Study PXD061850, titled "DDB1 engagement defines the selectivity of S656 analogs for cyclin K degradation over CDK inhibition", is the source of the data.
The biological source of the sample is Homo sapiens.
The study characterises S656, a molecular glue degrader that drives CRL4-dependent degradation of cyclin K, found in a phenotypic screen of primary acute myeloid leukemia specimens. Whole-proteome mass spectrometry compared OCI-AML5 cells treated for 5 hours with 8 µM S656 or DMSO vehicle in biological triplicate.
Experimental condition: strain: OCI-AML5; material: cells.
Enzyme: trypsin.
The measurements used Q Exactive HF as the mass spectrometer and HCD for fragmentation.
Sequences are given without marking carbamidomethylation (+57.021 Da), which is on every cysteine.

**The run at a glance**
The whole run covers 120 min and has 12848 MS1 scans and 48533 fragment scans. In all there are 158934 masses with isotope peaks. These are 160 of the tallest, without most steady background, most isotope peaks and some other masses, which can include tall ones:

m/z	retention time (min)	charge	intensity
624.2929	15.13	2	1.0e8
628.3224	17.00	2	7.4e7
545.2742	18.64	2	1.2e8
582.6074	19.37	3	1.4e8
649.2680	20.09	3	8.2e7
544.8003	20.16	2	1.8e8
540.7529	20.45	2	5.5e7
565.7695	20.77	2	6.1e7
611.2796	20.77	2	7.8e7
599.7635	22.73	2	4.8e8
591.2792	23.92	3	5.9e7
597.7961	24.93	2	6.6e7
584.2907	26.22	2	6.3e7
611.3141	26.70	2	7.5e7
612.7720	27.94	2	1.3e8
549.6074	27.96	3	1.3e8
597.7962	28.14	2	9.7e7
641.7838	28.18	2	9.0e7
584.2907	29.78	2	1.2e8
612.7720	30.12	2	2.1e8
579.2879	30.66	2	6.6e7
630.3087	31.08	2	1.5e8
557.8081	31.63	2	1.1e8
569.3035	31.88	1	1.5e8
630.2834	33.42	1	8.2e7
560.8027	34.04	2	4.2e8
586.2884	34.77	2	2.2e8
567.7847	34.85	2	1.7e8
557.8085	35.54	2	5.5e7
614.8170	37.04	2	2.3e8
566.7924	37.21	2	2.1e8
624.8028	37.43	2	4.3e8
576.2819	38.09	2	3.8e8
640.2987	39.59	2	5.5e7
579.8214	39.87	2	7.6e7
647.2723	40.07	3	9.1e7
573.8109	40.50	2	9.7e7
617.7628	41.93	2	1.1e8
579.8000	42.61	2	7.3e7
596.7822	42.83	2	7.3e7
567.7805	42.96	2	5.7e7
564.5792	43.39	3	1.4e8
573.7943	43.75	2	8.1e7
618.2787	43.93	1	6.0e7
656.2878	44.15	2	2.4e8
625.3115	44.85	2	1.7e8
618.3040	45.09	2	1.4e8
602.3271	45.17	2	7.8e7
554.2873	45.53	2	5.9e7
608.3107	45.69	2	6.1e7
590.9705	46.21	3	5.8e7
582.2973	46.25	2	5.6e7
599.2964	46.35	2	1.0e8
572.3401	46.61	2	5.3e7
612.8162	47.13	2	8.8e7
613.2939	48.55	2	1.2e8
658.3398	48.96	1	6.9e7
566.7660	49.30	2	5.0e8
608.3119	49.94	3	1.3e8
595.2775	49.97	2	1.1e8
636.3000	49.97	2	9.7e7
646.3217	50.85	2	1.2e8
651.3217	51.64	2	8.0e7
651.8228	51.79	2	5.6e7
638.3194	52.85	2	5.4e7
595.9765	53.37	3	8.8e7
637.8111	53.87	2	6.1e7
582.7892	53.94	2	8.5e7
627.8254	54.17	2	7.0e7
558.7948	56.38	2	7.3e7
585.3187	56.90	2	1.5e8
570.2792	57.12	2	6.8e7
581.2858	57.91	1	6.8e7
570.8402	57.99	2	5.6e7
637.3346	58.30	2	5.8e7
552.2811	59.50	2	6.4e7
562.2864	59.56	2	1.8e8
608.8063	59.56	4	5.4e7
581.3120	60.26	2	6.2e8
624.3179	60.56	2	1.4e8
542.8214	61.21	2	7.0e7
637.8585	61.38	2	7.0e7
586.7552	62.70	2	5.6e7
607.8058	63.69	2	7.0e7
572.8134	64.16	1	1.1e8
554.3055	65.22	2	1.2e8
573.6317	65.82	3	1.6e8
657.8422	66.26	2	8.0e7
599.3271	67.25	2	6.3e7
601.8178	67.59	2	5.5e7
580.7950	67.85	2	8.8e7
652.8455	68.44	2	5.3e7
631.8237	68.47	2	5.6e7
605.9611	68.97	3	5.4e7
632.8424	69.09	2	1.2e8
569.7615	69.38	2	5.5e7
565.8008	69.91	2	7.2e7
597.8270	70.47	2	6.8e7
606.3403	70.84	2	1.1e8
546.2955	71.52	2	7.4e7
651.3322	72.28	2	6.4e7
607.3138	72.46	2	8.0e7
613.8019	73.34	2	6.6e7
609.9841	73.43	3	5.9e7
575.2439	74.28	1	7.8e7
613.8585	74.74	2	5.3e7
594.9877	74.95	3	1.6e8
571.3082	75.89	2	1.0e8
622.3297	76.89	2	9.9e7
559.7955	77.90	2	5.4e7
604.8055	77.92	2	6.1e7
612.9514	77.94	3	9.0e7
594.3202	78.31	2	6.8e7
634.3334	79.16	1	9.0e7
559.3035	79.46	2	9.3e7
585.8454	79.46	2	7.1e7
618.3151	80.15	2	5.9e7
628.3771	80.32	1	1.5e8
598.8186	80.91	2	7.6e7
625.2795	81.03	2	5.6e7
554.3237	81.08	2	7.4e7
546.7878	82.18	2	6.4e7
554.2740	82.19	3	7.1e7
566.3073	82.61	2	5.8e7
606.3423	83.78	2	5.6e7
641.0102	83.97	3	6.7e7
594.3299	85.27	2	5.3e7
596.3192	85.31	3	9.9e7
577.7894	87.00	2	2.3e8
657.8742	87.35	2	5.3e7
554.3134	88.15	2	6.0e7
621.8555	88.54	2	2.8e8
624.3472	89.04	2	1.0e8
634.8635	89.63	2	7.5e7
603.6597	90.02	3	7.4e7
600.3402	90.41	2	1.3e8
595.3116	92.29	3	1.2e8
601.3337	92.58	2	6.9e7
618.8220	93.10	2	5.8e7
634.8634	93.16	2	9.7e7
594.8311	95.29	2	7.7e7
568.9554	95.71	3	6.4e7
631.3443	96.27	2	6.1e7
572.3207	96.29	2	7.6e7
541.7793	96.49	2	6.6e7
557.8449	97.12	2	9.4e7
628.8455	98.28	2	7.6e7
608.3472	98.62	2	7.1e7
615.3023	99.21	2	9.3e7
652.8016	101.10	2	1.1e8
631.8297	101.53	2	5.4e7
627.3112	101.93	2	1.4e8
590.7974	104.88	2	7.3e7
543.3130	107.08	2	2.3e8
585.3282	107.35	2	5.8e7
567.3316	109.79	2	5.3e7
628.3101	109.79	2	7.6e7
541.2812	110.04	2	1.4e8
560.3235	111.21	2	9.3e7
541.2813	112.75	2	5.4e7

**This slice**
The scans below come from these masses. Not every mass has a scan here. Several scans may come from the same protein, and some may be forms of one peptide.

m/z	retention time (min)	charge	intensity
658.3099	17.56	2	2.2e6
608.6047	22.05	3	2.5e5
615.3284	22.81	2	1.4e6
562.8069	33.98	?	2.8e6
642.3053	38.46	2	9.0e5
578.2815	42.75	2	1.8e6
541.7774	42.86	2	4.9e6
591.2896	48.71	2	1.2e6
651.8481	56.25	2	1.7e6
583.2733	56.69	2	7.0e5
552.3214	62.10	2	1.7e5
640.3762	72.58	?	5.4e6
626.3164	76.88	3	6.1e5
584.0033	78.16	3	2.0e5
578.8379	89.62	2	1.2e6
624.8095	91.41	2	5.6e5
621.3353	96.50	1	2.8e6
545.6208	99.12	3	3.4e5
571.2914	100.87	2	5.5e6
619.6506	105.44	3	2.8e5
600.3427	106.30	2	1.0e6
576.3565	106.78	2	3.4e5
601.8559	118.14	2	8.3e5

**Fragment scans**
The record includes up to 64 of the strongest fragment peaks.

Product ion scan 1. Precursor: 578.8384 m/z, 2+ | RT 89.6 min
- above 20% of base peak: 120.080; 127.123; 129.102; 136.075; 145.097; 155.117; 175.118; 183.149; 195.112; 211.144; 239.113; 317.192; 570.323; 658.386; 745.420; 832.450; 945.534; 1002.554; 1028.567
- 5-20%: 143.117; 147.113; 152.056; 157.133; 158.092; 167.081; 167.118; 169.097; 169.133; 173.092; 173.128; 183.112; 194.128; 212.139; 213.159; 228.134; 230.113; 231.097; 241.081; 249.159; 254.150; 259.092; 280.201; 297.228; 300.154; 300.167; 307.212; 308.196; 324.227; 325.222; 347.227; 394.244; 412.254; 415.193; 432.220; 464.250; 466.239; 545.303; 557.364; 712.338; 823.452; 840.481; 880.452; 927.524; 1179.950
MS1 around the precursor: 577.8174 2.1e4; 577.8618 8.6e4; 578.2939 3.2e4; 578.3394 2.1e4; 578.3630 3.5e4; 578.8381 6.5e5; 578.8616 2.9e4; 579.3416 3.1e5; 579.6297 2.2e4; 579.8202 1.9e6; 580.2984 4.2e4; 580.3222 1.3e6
Likeliest peptide: [Delta:H(2)C(2)]-KGLSSILDAAR (0.90)
From: Rho guanine nucleotide exchange factor 1 (ARHGEF1, Q92888)
Marked peaks: 127.123 [a1], 155.117 [b1], 158.092 [y1-NH3], 175.118 [y1], 194.128 [b2-H2O], 195.112 [b2-NH3], 212.139 [b2], 297.228 [a3], 300.154 [internal-LDA], 300.167 [y3-NH3], 307.212 [b3-H2O], 308.196 [b3-NH3], 317.192 [y3], 325.222 [b3], 394.244 [b4-H2O], 412.254 [b4], 415.193 [y4-NH3], 432.220 [y4], 545.303 [y5], 570.323 [parent-NH3 2+], 658.386 [y6], 745.420 [y7], 823.452 [b8-NH3], 832.450 [y8], 840.481 [b8], 927.524 [y9-H2O], 945.534 [y9], 1002.554 [y10]

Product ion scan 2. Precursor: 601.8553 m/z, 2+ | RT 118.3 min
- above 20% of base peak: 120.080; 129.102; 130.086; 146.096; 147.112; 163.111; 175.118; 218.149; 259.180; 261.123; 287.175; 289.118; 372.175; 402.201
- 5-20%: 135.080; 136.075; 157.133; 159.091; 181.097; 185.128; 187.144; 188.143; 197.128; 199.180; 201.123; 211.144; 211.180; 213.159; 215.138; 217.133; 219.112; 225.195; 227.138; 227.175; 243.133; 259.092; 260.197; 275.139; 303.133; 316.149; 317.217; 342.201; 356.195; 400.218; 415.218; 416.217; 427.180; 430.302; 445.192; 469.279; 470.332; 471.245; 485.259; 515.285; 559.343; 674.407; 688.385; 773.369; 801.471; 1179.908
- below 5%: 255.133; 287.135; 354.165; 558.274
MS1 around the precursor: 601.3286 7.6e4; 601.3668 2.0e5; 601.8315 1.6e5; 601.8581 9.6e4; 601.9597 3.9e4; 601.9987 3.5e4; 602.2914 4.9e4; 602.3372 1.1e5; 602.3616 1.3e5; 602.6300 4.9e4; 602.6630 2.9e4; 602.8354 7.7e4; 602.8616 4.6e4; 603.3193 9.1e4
Likeliest peptide: [Delta:H(2)C(2)]-LFEISDIVIK (0.75)
From: Phenylalanine--tRNA ligase beta subunit (FARSB, Q9NSD9), if the peptide is right
Marked peaks: 120.080 [imm F], 129.102 [y1-H2O], 130.086 [y1-NH3], 147.112 [y1], 259.180 [a2], 260.197 [y2], 287.175 [b2], 316.149 [internal-ISD], 415.218 [internal-SDIV], 416.217 [b3], 445.192 [internal-EISD], 674.407 [y6]

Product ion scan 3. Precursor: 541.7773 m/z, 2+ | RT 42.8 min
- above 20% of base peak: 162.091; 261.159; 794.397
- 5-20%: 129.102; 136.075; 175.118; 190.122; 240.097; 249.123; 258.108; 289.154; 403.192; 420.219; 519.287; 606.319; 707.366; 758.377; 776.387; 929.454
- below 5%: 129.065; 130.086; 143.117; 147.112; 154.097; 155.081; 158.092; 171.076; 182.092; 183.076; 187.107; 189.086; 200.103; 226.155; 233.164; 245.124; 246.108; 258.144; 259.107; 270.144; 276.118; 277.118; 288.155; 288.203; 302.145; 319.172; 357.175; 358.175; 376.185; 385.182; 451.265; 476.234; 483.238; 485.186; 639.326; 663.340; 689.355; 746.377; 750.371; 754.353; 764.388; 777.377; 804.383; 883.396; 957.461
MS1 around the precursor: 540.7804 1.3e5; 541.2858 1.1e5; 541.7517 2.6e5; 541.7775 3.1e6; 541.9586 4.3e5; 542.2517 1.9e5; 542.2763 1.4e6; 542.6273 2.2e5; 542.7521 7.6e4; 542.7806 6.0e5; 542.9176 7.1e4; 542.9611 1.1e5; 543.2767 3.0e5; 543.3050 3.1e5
Likeliest peptide: [Delta:H(2)C(2)]-VYSTSVTGSR (0.85)
From: SH3 domain-binding glutamic acid-rich-like protein 3 (SH3BGRL3, Q9H299)
Marked peaks: 136.075 [imm Y], 158.092 [y1-NH3], 171.076 [internal-ST-H2O], 175.118 [y1], 187.107 [internal-SV], 189.086 [internal-ST], 245.124 [y2-NH3], 246.108 [internal-TGS], 258.108 [internal-STS-H2O], 258.144 [internal-VTG], 261.159 [a2], 270.144 [internal-TSV-H2O], 276.118 [internal-STS], 288.155 [internal-TSV], 289.154 [b2], 302.145 [y3-NH3], 319.172 [y3], 358.175 [b3-H2O], 376.185 [b3], 403.192 [y4-NH3], 420.219 [y4], 519.287 [y5], 606.319 [y6], 663.340 [b6], 689.355 [y7-H2O], 707.366 [y7], 746.377 [b7-H2O], 764.388 [b7], 776.387 [y8-H2O], 777.377 [y8-NH3], 794.397 [y8], 957.461 [y9]

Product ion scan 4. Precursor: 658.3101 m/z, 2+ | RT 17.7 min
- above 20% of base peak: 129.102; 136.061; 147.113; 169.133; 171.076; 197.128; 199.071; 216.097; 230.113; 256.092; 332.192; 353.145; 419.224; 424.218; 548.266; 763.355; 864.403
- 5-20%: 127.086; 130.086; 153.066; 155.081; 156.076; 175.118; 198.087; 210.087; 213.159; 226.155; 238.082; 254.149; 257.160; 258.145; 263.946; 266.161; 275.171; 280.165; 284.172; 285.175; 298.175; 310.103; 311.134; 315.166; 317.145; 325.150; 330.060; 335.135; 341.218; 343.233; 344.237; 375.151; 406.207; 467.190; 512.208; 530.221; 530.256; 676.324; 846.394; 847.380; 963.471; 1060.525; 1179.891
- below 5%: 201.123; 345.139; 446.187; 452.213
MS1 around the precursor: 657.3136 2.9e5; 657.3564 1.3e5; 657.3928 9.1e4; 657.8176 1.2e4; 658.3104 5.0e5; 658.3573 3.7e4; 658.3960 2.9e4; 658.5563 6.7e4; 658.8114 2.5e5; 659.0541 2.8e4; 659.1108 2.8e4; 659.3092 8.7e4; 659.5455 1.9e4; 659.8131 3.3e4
Likeliest peptide: [Delta:H(2)C(2)]-DGGPVTSQESGQK (0.90)
From: Fanconi anemia group D2 protein (FANCD2, Q9BXW9)
Marked peaks: 127.086 [internal-GP-CO], 129.102 [y1-H2O], 130.086 [y1-NH3], 147.113 [y1], 155.081 [internal-GP], 169.133 [internal-PV-CO], 171.076 [a2], 197.128 [internal-PV], 198.087 [internal-SQ-H2O], 199.071 [b2], 201.123 [internal-VT], 216.097 [internal-SQ], 238.082 [b3-H2O], 254.149 [internal-GPV], 256.092 [b3], 257.160 [y2-H2O], 258.145 [y2-NH3], 275.171 [y2], 280.165 [internal-PVT-H2O], 298.175 [internal-PVT], 315.166 [y3-NH3], 317.145 [internal-TSQ], 325.150 [a4], 332.192 [y3], 335.135 [b4-H2O], 345.139 [internal-SQE], 353.145 [b4], 419.224 [y4], 424.218 [a5], 446.187 [internal-TSQE], 452.213 [b5], 530.256 [y5-H2O], 548.266 [y5], 676.324 [y6], 763.355 [y7], 846.394 [y8-H2O], 847.380 [y8-NH3], 864.403 [y8], 963.471 [y9], 1060.525 [y10]

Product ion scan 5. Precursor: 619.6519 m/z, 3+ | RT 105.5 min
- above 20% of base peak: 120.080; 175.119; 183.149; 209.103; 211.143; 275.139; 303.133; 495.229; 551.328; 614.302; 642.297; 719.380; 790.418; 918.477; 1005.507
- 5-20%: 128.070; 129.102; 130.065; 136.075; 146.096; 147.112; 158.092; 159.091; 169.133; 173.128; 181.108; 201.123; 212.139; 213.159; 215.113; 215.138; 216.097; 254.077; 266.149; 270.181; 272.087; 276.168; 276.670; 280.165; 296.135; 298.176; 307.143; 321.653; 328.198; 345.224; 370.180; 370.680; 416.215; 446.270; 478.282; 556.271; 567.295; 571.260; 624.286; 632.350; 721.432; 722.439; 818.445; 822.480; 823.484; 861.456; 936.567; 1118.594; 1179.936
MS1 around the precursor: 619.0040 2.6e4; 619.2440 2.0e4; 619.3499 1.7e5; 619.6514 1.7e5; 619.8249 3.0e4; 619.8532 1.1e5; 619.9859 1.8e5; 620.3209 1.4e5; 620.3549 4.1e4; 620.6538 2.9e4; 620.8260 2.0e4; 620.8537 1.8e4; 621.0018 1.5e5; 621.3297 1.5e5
Likeliest peptide: HASAAGFPLSGAASWTLGR (0.99)
From: Rho GTPase-activating protein 45 (ARHGAP45, Q92619)
Marked peaks: 120.080 [imm F], 158.092 [y1-NH3], 159.091 [imm W], 173.128 [internal-LS-CO], 175.119 [y1], 181.108 [a2], 183.149 [internal-PL-CO], 201.123 [internal-LS], 209.103 [b2], 211.143 [internal-PL], 215.113 [y2-NH3], 215.138 [internal-TL], 216.097 [internal-SGA], 280.165 [internal-PLS-H2O], 296.135 [b3], 298.176 [internal-PLS], 321.653 [b7 2+], 328.198 [y3-NH3], 345.224 [y3], 370.180 [b8 2+], 446.270 [y4], 495.229 [b6], 614.302 [a7], 624.286 [b7-H2O], 632.350 [y5], 642.297 [b7], 719.380 [y6], 790.418 [y7], 861.456 [y8], 918.477 [y9], 1005.507 [y10], 1118.594 [y11]

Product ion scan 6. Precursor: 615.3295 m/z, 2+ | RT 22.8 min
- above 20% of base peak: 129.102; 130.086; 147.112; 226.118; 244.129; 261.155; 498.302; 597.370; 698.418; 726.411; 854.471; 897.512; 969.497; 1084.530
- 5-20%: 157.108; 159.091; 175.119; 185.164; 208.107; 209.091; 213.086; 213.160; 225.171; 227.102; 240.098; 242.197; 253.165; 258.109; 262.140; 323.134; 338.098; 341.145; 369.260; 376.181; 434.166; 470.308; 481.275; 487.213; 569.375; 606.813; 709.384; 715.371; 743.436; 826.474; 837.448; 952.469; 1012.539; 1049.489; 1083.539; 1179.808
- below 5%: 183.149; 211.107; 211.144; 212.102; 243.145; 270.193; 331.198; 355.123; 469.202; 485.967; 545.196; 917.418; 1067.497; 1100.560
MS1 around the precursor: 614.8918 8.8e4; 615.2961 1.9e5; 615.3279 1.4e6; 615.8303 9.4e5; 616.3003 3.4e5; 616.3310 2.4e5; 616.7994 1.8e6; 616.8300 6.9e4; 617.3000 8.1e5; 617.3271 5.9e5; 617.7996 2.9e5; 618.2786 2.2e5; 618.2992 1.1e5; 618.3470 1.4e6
Likeliest peptide: RIVEVEQDNK (0.99)
From: Rho GTPase-activating protein 45 (ARHGAP45, Q92619)
Marked peaks: 129.102 [y1-H2O], 130.086 [y1-NH3], 147.112 [y1], 185.164 [internal-IV-CO], 213.160 [internal-IV], 240.098 [internal-EQ-H2O], 242.197 [a2], 243.145 [y2-H2O], 244.129 [y2-NH3], 253.165 [b2-NH3], 258.109 [internal-EQ], 261.155 [y2], 270.193 [b2], 369.260 [b3], 376.181 [y3], 470.308 [a4], 481.275 [b4-NH3], 487.213 [y4-NH3], 498.302 [b4], 569.375 [a5], 597.370 [b5], 606.813 [parent-NH3 2+], 698.418 [a6], 709.384 [b6-NH3], 726.411 [b6], 826.474 [a7], 837.448 [b7-NH3], 854.471 [b7], 952.469 [b8-NH3], 969.497 [b8], 1083.539 [b9]

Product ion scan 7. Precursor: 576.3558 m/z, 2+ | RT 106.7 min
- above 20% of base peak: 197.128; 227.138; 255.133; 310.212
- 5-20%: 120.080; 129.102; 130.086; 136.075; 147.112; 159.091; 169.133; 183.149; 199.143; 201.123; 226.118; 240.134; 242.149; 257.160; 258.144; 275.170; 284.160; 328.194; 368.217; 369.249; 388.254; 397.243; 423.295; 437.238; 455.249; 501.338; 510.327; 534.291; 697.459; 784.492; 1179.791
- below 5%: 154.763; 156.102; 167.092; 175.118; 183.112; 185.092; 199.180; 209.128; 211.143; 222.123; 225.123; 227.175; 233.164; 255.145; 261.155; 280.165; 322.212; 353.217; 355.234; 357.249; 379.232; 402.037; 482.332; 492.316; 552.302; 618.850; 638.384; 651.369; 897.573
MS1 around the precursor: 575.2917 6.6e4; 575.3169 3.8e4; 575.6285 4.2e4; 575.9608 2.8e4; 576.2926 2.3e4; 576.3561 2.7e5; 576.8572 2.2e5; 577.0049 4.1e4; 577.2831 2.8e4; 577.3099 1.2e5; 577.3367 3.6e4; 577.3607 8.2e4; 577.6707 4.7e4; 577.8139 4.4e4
Likeliest peptide: [Delta:H(2)C(2)]-IDISPVLLQK (0.90)
From: Double-strand break repair protein MRE11 (MRE11, P49959)
Marked peaks: 129.102 [y1-H2O], 130.086 [y1-NH3], 147.112 [y1], 169.133 [internal-PV-CO], 183.112 [internal-IS-H2O], 185.092 [internal-SP], 197.128 [internal-PV], 199.180 [internal-LL-CO], 201.123 [internal-IS], 227.138 [a2], 227.175 [internal-LL], 242.149 [internal-LQ], 255.133 [b2], 257.160 [y2-H2O], 258.144 [y2-NH3], 275.170 [y2], 284.160 [internal-SPV], 310.212 [internal-PVL], 355.234 [internal-LLQ], 368.217 [b3], 388.254 [y3], 397.243 [internal-ISPV], 423.295 [internal-PVLL], 437.238 [b4-H2O], 455.249 [b4], 501.338 [y4], 534.291 [b5-H2O], 552.302 [b5], 651.369 [b6], 697.459 [y6], 784.492 [y7], 897.573 [y8]

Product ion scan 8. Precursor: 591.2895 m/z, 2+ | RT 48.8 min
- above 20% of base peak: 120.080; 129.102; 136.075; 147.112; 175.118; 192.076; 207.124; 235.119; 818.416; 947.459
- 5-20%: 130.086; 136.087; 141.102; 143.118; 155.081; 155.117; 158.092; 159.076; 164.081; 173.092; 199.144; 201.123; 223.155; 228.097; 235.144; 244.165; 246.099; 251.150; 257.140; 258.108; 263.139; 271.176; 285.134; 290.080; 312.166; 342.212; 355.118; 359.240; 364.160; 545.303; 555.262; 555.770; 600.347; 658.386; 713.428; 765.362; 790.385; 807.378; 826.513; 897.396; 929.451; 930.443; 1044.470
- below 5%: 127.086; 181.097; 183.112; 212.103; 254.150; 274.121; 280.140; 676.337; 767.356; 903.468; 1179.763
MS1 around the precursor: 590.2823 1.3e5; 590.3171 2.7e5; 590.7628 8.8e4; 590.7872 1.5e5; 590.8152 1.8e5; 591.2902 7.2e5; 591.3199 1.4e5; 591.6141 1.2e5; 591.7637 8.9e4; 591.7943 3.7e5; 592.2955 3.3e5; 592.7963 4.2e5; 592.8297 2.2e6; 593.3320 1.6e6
Likeliest peptide: [Delta:H(2)C(2)]-AHECLGEALR (0.55)
From: Rho GTPase-activating protein 45 (ARHGAP45, Q92619), if the peptide is right
Marked peaks: 158.092 [y1-NH3], 175.118 [y1], 207.124 [a2], 235.119 [b2], 258.108 [internal-GEA], 271.176 [y2-NH3], 274.121 [internal-CL], 290.080 [internal-EC], 342.212 [y3-NH3], 359.240 [y3], 364.160 [b3], 545.303 [y5], 658.386 [y6], 818.416 [y7], 929.451 [y8-H2O], 947.459 [y8]

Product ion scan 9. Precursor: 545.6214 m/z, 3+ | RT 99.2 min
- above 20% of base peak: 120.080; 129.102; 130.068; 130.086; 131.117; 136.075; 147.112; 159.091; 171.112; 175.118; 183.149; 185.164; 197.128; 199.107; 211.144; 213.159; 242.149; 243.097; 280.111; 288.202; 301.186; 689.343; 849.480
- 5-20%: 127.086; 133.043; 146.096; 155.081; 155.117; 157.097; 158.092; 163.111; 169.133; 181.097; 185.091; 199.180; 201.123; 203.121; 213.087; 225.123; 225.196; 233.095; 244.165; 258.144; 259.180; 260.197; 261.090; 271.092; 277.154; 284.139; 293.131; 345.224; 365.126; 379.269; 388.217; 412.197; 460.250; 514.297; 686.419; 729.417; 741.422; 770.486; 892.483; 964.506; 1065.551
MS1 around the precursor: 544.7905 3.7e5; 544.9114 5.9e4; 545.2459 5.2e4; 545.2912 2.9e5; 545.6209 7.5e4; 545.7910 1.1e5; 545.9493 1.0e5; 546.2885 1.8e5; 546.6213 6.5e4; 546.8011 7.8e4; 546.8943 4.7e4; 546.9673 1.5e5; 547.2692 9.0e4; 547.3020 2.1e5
Likeliest peptide: LVMEPTFKPWQMK (0.70)
From: Presequence protease, mitochondrial (PITRM1, Q5JRX3), if the peptide is right
Marked peaks: 120.080 [imm F], 129.102 [y1-H2O], 130.086 [y1-NH3], 147.112 [y1], 159.091 [imm W], 185.164 [a2], 213.159 [b2], 412.197 [internal-PWQ], 689.343 [y5], 964.506 [y7], 1065.551 [y8]

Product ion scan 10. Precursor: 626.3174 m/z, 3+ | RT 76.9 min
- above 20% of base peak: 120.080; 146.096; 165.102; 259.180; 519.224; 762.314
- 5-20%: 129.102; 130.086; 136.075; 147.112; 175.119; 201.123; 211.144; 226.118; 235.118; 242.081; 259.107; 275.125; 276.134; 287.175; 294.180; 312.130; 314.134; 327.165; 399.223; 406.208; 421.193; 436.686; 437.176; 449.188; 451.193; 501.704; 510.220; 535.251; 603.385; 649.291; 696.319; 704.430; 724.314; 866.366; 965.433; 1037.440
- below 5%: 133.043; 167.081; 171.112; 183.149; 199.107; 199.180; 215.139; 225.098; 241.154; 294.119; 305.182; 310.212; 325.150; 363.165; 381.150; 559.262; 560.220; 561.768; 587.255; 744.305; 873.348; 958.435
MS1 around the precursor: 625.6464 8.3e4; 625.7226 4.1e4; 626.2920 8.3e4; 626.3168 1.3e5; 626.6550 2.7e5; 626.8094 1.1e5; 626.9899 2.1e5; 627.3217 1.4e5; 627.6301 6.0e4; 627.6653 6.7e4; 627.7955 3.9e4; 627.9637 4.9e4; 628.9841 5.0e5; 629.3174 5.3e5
Likeliest peptide: [Delta:H(2)C(2)]-LEHENPSDPQTPLVFK (0.35)
From: Presequence protease, mitochondrial (PITRM1, Q5JRX3), if the peptide is right
Marked peaks: 120.080 [imm F], 129.102 [y1-H2O], 130.086 [y1-NH3], 147.112 [y1], 241.154 [a2], 294.180 [y2], 310.212 [internal-PLV], 325.150 [b5 2+], 327.165 [internal-PQT], 381.150 [internal-HEN], 406.208 [b3], 535.251 [b4], 587.255 [b10 2+], 603.385 [y5], 649.291 [b5], 704.430 [y6]

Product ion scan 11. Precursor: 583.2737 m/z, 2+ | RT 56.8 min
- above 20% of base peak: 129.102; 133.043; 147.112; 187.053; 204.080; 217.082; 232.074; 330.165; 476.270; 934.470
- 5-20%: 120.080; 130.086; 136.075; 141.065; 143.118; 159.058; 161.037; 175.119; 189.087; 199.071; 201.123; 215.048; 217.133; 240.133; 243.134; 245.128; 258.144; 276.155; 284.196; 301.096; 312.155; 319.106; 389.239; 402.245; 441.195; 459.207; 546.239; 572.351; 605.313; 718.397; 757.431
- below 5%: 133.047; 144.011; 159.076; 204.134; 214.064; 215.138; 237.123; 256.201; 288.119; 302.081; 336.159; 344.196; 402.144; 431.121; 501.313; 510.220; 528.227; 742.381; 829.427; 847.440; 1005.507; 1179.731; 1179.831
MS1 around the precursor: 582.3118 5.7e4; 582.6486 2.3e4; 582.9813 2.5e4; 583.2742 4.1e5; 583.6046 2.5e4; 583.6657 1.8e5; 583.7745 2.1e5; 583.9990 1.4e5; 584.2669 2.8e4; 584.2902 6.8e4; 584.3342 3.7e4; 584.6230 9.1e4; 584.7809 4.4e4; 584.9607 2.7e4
Likeliest peptide: CASELESLEK (0.99)
From: Kinetochore protein NDC80 homolog (NDC80, O14777)
Marked peaks: 129.102 [y1-H2O], 130.086 [y1-NH3], 133.043 [a1], 141.065 [internal-AS-H2O], 147.112 [y1], 159.076 [internal-AS], 189.087 [internal-SE-CO], 199.071 [internal-SE-H2O], 201.123 [internal-SL], 204.080 [a2], 214.064 [b2-H2O], 215.138 [internal-EL-CO], 217.082 [internal-SE], 232.074 [b2], 243.134 [internal-EL], 258.144 [y2-H2O], 276.155 [y2], 288.119 [internal-ASE], 301.096 [b3-H2O], 312.155 [internal-SEL-H2O], 319.106 [b3], 330.165 [internal-SEL], 389.239 [y3], 459.207 [internal-SELE], 476.270 [y4], 605.313 [y5], 718.397 [y6], 829.427 [y7-H2O], 847.440 [y7], 934.470 [y8], 1005.507 [y9]
Probable second peptide in the scan: KKPFVYTQGQAVLNR, charge 3, m/z 583.67; its peaks: 175.119 [y1], 402.245 [y3], 501.313 [y4], 572.351 [y5], 757.431 [y7]

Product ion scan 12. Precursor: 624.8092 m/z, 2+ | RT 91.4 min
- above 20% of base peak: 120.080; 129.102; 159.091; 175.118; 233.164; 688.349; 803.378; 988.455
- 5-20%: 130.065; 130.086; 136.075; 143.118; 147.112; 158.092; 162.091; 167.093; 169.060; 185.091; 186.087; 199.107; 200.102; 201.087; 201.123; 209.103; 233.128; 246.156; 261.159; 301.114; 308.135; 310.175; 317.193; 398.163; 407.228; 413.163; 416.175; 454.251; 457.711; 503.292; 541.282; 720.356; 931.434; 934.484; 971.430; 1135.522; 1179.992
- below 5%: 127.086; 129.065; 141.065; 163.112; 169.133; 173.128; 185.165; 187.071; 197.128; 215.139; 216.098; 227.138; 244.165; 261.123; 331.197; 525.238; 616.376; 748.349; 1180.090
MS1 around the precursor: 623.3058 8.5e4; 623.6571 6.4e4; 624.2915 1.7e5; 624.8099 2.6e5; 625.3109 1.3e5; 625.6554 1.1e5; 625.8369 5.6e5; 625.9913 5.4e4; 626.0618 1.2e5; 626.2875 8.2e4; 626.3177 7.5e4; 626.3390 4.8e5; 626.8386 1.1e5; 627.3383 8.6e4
Likeliest peptide: LFGQDFSHAAR (0.99)
From: Rho GTPase-activating protein 45 (ARHGAP45, Q92619)
Marked peaks: 120.080 [imm F], 158.092 [y1-NH3], 175.118 [y1], 186.087 [internal-GQ], 209.103 [internal-HA], 233.164 [a2], 246.156 [y2], 261.159 [b2], 301.114 [internal-GQD], 317.193 [y3], 454.251 [y4], 457.711 [b8-H2O 2+], 541.282 [y5], 688.349 [y6], 803.378 [y7], 931.434 [y8], 971.430 [y9-NH3], 988.455 [y9], 1135.522 [y10]

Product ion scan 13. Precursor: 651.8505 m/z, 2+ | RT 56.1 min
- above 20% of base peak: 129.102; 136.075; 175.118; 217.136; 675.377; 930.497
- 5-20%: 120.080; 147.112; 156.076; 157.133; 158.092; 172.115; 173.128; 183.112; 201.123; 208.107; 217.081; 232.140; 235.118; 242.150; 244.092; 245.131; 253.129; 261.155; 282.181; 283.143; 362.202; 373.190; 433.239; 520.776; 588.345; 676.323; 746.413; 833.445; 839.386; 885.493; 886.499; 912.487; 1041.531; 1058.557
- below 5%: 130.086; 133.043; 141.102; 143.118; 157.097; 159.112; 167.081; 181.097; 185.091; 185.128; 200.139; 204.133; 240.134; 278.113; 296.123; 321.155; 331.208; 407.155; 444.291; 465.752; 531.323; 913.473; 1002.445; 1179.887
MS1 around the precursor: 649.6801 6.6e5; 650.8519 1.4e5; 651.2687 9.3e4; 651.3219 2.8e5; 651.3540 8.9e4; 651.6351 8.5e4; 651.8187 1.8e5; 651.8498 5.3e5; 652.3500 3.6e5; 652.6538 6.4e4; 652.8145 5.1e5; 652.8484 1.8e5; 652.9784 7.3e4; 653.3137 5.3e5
Likeliest peptide: MIQPSASGSLVGR (0.90)
From: Geminin (GMNN, O75496)
Marked peaks: 129.102 [internal-VG-CO], 157.097 [internal-VG], 158.092 [y1-NH3], 167.081 [internal-PS-H2O], 175.118 [y1], 185.091 [internal-PS], 217.136 [a2], 232.140 [y2], 242.150 [internal-IQ], 245.131 [b2], 331.208 [y3], 373.190 [b3], 444.291 [y4], 465.752 [y10 2+], 520.776 [y11-H2O 2+], 531.323 [y5], 588.345 [y6], 675.377 [y7], 746.413 [y8], 833.445 [y9], 912.487 [y10-H2O], 913.473 [y10-NH3], 930.497 [y10], 1041.531 [y11-NH3], 1058.557 [y11]
Probable second peptide in the scan: ISVYYNEATGGK, charge 2, m/z 651.32; its peaks: 147.112 [y1], 201.123 [b2], 204.133 [y2], 261.155 [y3], 362.202 [y4], 433.239 [y5], 676.323 [y7], 839.386 [y8], 1002.445 [y9]

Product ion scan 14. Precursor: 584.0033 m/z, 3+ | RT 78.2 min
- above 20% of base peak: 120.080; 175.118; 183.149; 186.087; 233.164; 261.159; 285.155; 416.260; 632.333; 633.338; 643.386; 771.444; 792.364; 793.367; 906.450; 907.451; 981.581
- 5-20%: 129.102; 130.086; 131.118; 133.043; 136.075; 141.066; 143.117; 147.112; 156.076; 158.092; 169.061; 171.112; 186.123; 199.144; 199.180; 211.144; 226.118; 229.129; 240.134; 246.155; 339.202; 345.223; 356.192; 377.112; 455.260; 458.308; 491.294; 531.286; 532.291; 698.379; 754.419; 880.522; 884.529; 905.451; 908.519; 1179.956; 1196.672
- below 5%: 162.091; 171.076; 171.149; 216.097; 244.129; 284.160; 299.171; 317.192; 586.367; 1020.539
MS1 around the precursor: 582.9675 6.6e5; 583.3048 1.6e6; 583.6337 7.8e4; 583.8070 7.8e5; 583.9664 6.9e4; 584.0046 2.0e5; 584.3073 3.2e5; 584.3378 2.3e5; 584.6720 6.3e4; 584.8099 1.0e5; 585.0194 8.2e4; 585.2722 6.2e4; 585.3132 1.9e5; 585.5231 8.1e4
Likeliest peptide: ANVAVVSGAPLQGQLVAR (0.90)
Marked peaks: 158.092 [a2], 169.061 [b2-NH3], 175.118 [y1], 186.087 [b2], 216.097 [internal-SGA], 226.118 [internal-GAP], 229.129 [y2-NH3], 244.129 [internal-VSG], 246.155 [y2], 285.155 [b3], 299.171 [internal-LQG], 339.202 [internal-PLQ], 345.223 [y3], 356.192 [b4], 455.260 [b5], 458.308 [y4], 491.294 [y9 2+], 586.367 [y5], 643.386 [y6], 698.379 [b8], 754.419 [y7-NH3], 771.444 [y7], 884.529 [y8], 981.581 [y9], 1196.672 [y12]
Probable second peptide in the scan: FLICTDVAAR, charge 2, m/z 583.30; its peaks: 261.159 [b2], 317.192 [y3], 416.260 [y4], 531.286 [y5], 632.333 [y6], 792.364 [y7], 905.451 [y8]

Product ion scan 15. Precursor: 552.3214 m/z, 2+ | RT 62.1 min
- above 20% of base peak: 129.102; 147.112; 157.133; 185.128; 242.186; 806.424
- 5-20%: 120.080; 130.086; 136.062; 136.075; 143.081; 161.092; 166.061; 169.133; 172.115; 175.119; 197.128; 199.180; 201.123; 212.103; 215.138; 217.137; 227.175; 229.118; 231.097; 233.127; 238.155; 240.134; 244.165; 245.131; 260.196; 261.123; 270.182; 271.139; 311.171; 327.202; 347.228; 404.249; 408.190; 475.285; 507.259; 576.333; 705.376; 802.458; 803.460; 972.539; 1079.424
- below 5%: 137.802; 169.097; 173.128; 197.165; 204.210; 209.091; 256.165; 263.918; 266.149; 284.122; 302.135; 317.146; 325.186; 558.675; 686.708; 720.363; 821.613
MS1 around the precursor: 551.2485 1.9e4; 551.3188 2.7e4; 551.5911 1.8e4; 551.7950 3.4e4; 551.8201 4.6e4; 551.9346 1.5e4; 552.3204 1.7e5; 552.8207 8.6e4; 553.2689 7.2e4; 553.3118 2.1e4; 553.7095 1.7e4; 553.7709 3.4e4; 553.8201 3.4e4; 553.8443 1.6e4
Likeliest peptide: ALITETAGSLK (0.99)
From: Rho guanine nucleotide exchange factor 1 (ARHGEF1, Q92888)
Marked peaks: 129.102 [y1-H2O], 130.086 [y1-NH3], 147.112 [y1], 157.133 [a2], 185.128 [b2], 242.186 [y2-H2O], 260.196 [y2], 284.122 [internal-ETA-H2O], 302.135 [internal-ETA], 317.146 [internal-TAGS], 347.228 [y3], 404.249 [y4], 475.285 [y5], 576.333 [y6], 705.376 [y7], 806.424 [y8]

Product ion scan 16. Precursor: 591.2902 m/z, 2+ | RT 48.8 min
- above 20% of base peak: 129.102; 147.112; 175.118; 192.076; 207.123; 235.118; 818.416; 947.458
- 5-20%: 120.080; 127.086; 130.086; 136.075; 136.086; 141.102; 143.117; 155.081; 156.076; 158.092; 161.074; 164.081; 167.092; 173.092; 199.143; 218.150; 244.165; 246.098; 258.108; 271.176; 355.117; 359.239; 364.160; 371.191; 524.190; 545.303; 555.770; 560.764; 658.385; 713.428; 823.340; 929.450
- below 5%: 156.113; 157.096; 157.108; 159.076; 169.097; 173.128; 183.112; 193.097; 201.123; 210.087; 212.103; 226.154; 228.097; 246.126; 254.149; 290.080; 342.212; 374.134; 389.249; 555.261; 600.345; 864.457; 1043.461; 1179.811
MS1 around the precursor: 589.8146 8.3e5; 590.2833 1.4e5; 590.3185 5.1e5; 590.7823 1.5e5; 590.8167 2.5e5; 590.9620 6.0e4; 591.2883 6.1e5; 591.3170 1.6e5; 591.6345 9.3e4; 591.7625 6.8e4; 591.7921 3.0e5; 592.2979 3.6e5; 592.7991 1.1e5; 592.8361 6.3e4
Likeliest peptide: [Delta:H(2)C(2)]-AHECLGEALR (0.70)
From: Rho GTPase-activating protein 45 (ARHGAP45, Q92619), if the peptide is right
Marked peaks: 157.108 [y1-H2O], 158.092 [y1-NH3], 175.118 [y1], 207.123 [a2], 235.118 [b2], 258.108 [internal-GEA], 271.176 [y2-NH3], 290.080 [internal-EC], 342.212 [y3-NH3], 359.239 [y3], 364.160 [b3], 371.191 [internal-LGEA], 524.190 [b4], 545.303 [y5], 658.385 [y6], 818.416 [y7], 823.340 [b7], 929.450 [y8-H2O], 947.458 [y8]

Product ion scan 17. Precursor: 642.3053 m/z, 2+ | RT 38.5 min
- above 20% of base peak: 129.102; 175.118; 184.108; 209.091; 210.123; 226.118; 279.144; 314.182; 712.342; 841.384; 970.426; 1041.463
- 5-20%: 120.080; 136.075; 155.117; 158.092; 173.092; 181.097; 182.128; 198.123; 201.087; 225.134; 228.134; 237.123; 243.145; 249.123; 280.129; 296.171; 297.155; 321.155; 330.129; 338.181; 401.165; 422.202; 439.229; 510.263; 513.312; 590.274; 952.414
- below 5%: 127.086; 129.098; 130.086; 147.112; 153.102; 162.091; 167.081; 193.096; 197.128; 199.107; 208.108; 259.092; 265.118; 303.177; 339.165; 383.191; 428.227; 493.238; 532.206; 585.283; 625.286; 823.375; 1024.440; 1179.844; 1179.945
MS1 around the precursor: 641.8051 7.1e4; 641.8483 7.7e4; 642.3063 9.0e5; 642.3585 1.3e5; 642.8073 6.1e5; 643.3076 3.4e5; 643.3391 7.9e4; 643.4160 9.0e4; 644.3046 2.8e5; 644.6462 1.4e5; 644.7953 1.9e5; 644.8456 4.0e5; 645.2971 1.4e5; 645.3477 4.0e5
Likeliest peptide: NKAEEAMATYR (0.99)
From: Rho GTPase-activating protein 45 (ARHGAP45, Q92619)
Marked peaks: 136.075 [imm Y], 158.092 [y1-NH3], 173.092 [internal-AT], 175.118 [y1], 201.087 [internal-AE], 225.134 [b2-H2O], 226.118 [b2-NH3], 237.123 [internal-TY-CO], 243.145 [b2], 259.092 [internal-EE], 265.118 [internal-TY], 296.171 [b3-H2O], 297.155 [b3-NH3], 314.182 [b3], 321.155 [y5 2+], 330.129 [internal-AEE], 338.181 [y2], 401.165 [internal-AEEA], 422.202 [y3-NH3], 439.229 [y3], 493.238 [y4-NH3], 510.263 [y4], 585.283 [y10 2+], 625.286 [b6-H2O], 712.342 [y6], 823.375 [y7-H2O], 841.384 [y7], 952.414 [y8-H2O], 970.426 [y8], 1024.440 [y9-NH3], 1041.463 [y9]

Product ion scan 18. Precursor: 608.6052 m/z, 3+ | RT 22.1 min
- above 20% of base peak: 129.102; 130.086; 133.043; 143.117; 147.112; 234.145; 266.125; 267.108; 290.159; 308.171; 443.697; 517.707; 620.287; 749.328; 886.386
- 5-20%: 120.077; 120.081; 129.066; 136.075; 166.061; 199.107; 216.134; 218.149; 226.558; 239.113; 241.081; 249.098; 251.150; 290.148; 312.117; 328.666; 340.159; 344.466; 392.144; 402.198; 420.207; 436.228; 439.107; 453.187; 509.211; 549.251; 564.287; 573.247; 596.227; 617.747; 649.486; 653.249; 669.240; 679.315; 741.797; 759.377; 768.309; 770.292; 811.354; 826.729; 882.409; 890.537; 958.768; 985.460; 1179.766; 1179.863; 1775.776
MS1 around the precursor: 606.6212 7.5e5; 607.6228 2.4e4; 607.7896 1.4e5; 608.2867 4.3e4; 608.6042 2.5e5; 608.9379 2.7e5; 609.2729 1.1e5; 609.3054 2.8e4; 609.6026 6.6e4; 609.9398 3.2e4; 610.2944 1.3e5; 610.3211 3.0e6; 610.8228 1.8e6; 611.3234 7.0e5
Likeliest peptide: GLHQQDCVHEAEEGSK (0.99)
From: TBC1 domain family member 14 (TBC1D14, Q9P2M4)
Marked peaks: 129.102 [y1-H2O], 130.086 [y1-NH3], 133.043 [imm C(cam)], 143.117 [a2], 147.112 [y1], 216.134 [y2-H2O], 234.145 [y2], 239.113 [internal-HE-CO], 249.098 [internal-HE-H2O], 251.150 [internal-LH], 266.125 [y5-H2O 2+], 267.108 [internal-HE], 290.159 [b3-H2O], 308.171 [b3], 340.159 [b6 2+], 402.198 [y4-H2O], 420.207 [y4], 436.228 [b4], 443.697 [y8 2+], 509.211 [internal-HQQD], 549.251 [y5], 564.287 [b5], 573.247 [y10 2+], 620.287 [y6], 679.315 [b6], 749.328 [y7], 886.386 [y8], 985.460 [y9]

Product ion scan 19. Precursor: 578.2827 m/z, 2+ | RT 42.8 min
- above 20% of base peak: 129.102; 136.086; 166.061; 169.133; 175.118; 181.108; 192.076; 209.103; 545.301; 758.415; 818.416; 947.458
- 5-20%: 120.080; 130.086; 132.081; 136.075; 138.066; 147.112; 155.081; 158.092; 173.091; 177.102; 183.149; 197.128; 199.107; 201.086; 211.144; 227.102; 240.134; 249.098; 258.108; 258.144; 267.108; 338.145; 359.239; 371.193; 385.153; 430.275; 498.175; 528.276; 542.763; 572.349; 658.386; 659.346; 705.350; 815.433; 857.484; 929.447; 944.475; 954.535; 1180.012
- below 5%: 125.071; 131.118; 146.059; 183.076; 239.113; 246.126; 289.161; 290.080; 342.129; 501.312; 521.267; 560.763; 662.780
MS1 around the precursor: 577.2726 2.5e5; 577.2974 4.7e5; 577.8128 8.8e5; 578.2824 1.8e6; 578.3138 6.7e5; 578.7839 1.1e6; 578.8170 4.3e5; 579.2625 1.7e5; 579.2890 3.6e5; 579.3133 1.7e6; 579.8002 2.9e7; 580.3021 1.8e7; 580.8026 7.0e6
Likeliest peptide: AHECLGEALR (0.99)
From: Rho GTPase-activating protein 45 (ARHGAP45, Q92619)
Marked peaks: 158.092 [y1-NH3], 173.091 [internal-EA-CO], 175.118 [y1], 181.108 [a2], 183.076 [internal-EA-H2O], 201.086 [internal-EA], 209.103 [b2], 239.113 [internal-HE-CO], 249.098 [internal-HE-H2O], 258.108 [internal-GEA], 267.108 [internal-HE], 290.080 [internal-EC], 338.145 [b3], 359.239 [y3], 371.193 [internal-LGEA], 498.175 [b4], 528.276 [y5-NH3], 542.763 [y9 2+], 545.301 [y5], 658.386 [y6], 818.416 [y7], 929.447 [y8-H2O], 947.458 [y8]
Probable second peptide in the scan: LPEDQAVINR, charge 2, m/z 577.81; its peaks: 211.144 [b2], 289.161 [y2], 501.312 [y4], 572.349 [y5], 815.433 [y7], 944.475 [y8]

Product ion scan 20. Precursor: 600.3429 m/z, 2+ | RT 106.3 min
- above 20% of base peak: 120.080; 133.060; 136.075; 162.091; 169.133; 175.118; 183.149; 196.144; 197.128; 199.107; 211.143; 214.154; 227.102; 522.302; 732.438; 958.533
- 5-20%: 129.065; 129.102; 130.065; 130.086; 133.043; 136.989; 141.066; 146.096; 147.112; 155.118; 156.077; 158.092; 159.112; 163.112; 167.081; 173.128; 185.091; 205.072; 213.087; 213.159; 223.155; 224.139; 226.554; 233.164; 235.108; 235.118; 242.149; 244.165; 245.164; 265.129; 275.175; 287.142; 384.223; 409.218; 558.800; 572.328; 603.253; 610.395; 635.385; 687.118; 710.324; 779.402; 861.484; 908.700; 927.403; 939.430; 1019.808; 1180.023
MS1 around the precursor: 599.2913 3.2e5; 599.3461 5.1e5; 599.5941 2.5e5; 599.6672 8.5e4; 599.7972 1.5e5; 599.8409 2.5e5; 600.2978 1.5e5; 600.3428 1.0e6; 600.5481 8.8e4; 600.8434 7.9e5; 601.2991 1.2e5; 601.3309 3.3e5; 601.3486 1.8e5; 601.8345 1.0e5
Likeliest peptide: QLPEPLISFR (0.99)
From: Rho GTPase-activating protein 45 (ARHGAP45, Q92619)
Marked peaks: 120.080 [imm F], 158.092 [y1-NH3], 175.118 [y1], 214.154 [a2], 224.139 [b2-H2O], 242.149 [b2], 409.218 [y3], 522.302 [y4], 635.385 [y5], 732.438 [y6], 861.484 [y7], 958.533 [y8]

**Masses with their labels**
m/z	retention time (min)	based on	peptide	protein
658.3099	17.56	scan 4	[Delta:H(2)C(2)]-DGGPVTSQESGQK	FANCD2
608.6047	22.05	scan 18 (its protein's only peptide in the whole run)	GLHQQDCVHEAEEGSK	TBC1D14 (rests on one peptide)
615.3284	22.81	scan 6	RIVEVEQDNK	ARHGAP45
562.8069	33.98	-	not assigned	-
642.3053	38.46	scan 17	NKAEEAMATYR	ARHGAP45
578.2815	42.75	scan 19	AHECLGEALR	ARHGAP45
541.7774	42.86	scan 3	[Delta:H(2)C(2)]-VYSTSVTGSR	SH3BGRL3
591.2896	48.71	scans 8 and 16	[Delta:H(2)C(2)]-AHECLGEALR (uncertain)	ARHGAP45, if the peptide is right
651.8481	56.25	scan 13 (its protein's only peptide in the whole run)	MIQPSASGSLVGR	GMNN (rests on one peptide)
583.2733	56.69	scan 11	CASELESLEK	NDC80
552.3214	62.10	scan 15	ALITETAGSLK	ARHGEF1
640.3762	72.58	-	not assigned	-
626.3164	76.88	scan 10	[Delta:H(2)C(2)]-LEHENPSDPQTPLVFK (only a guess)	PITRM1, if the peptide is right
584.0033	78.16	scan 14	ANVAVVSGAPLQGQLVAR	-
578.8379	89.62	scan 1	[Delta:H(2)C(2)]-KGLSSILDAAR	ARHGEF1
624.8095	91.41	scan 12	LFGQDFSHAAR	ARHGAP45
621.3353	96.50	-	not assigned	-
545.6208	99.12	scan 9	LVMEPTFKPWQMK (uncertain)	PITRM1, if the peptide is right
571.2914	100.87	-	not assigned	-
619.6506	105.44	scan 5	HASAAGFPLSGAASWTLGR	ARHGAP45
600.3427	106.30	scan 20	QLPEPLISFR	ARHGAP45
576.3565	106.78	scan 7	[Delta:H(2)C(2)]-IDISPVLLQK	MRE11
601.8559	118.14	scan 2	[Delta:H(2)C(2)]-LFEISDIVIK (uncertain)	FARSB, if the peptide is right

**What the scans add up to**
- Scans 1 and 15: 2 peptides of Rho guanine nucleotide exchange factor 1 (ARHGEF1, Q92888). These scans cover residues 263-273 and 753-763 of its 912 residues.
- Scans 5, 6, 12, 17, 19 and 20: 6 peptides of Rho GTPase-activating protein 45 (ARHGAP45, Q92619). These scans cover residues 71-89, 150-159, 457-467, 758-768, 839-848 and 915-924 of its 1136 residues. Scans 8 and 16 may belong here too.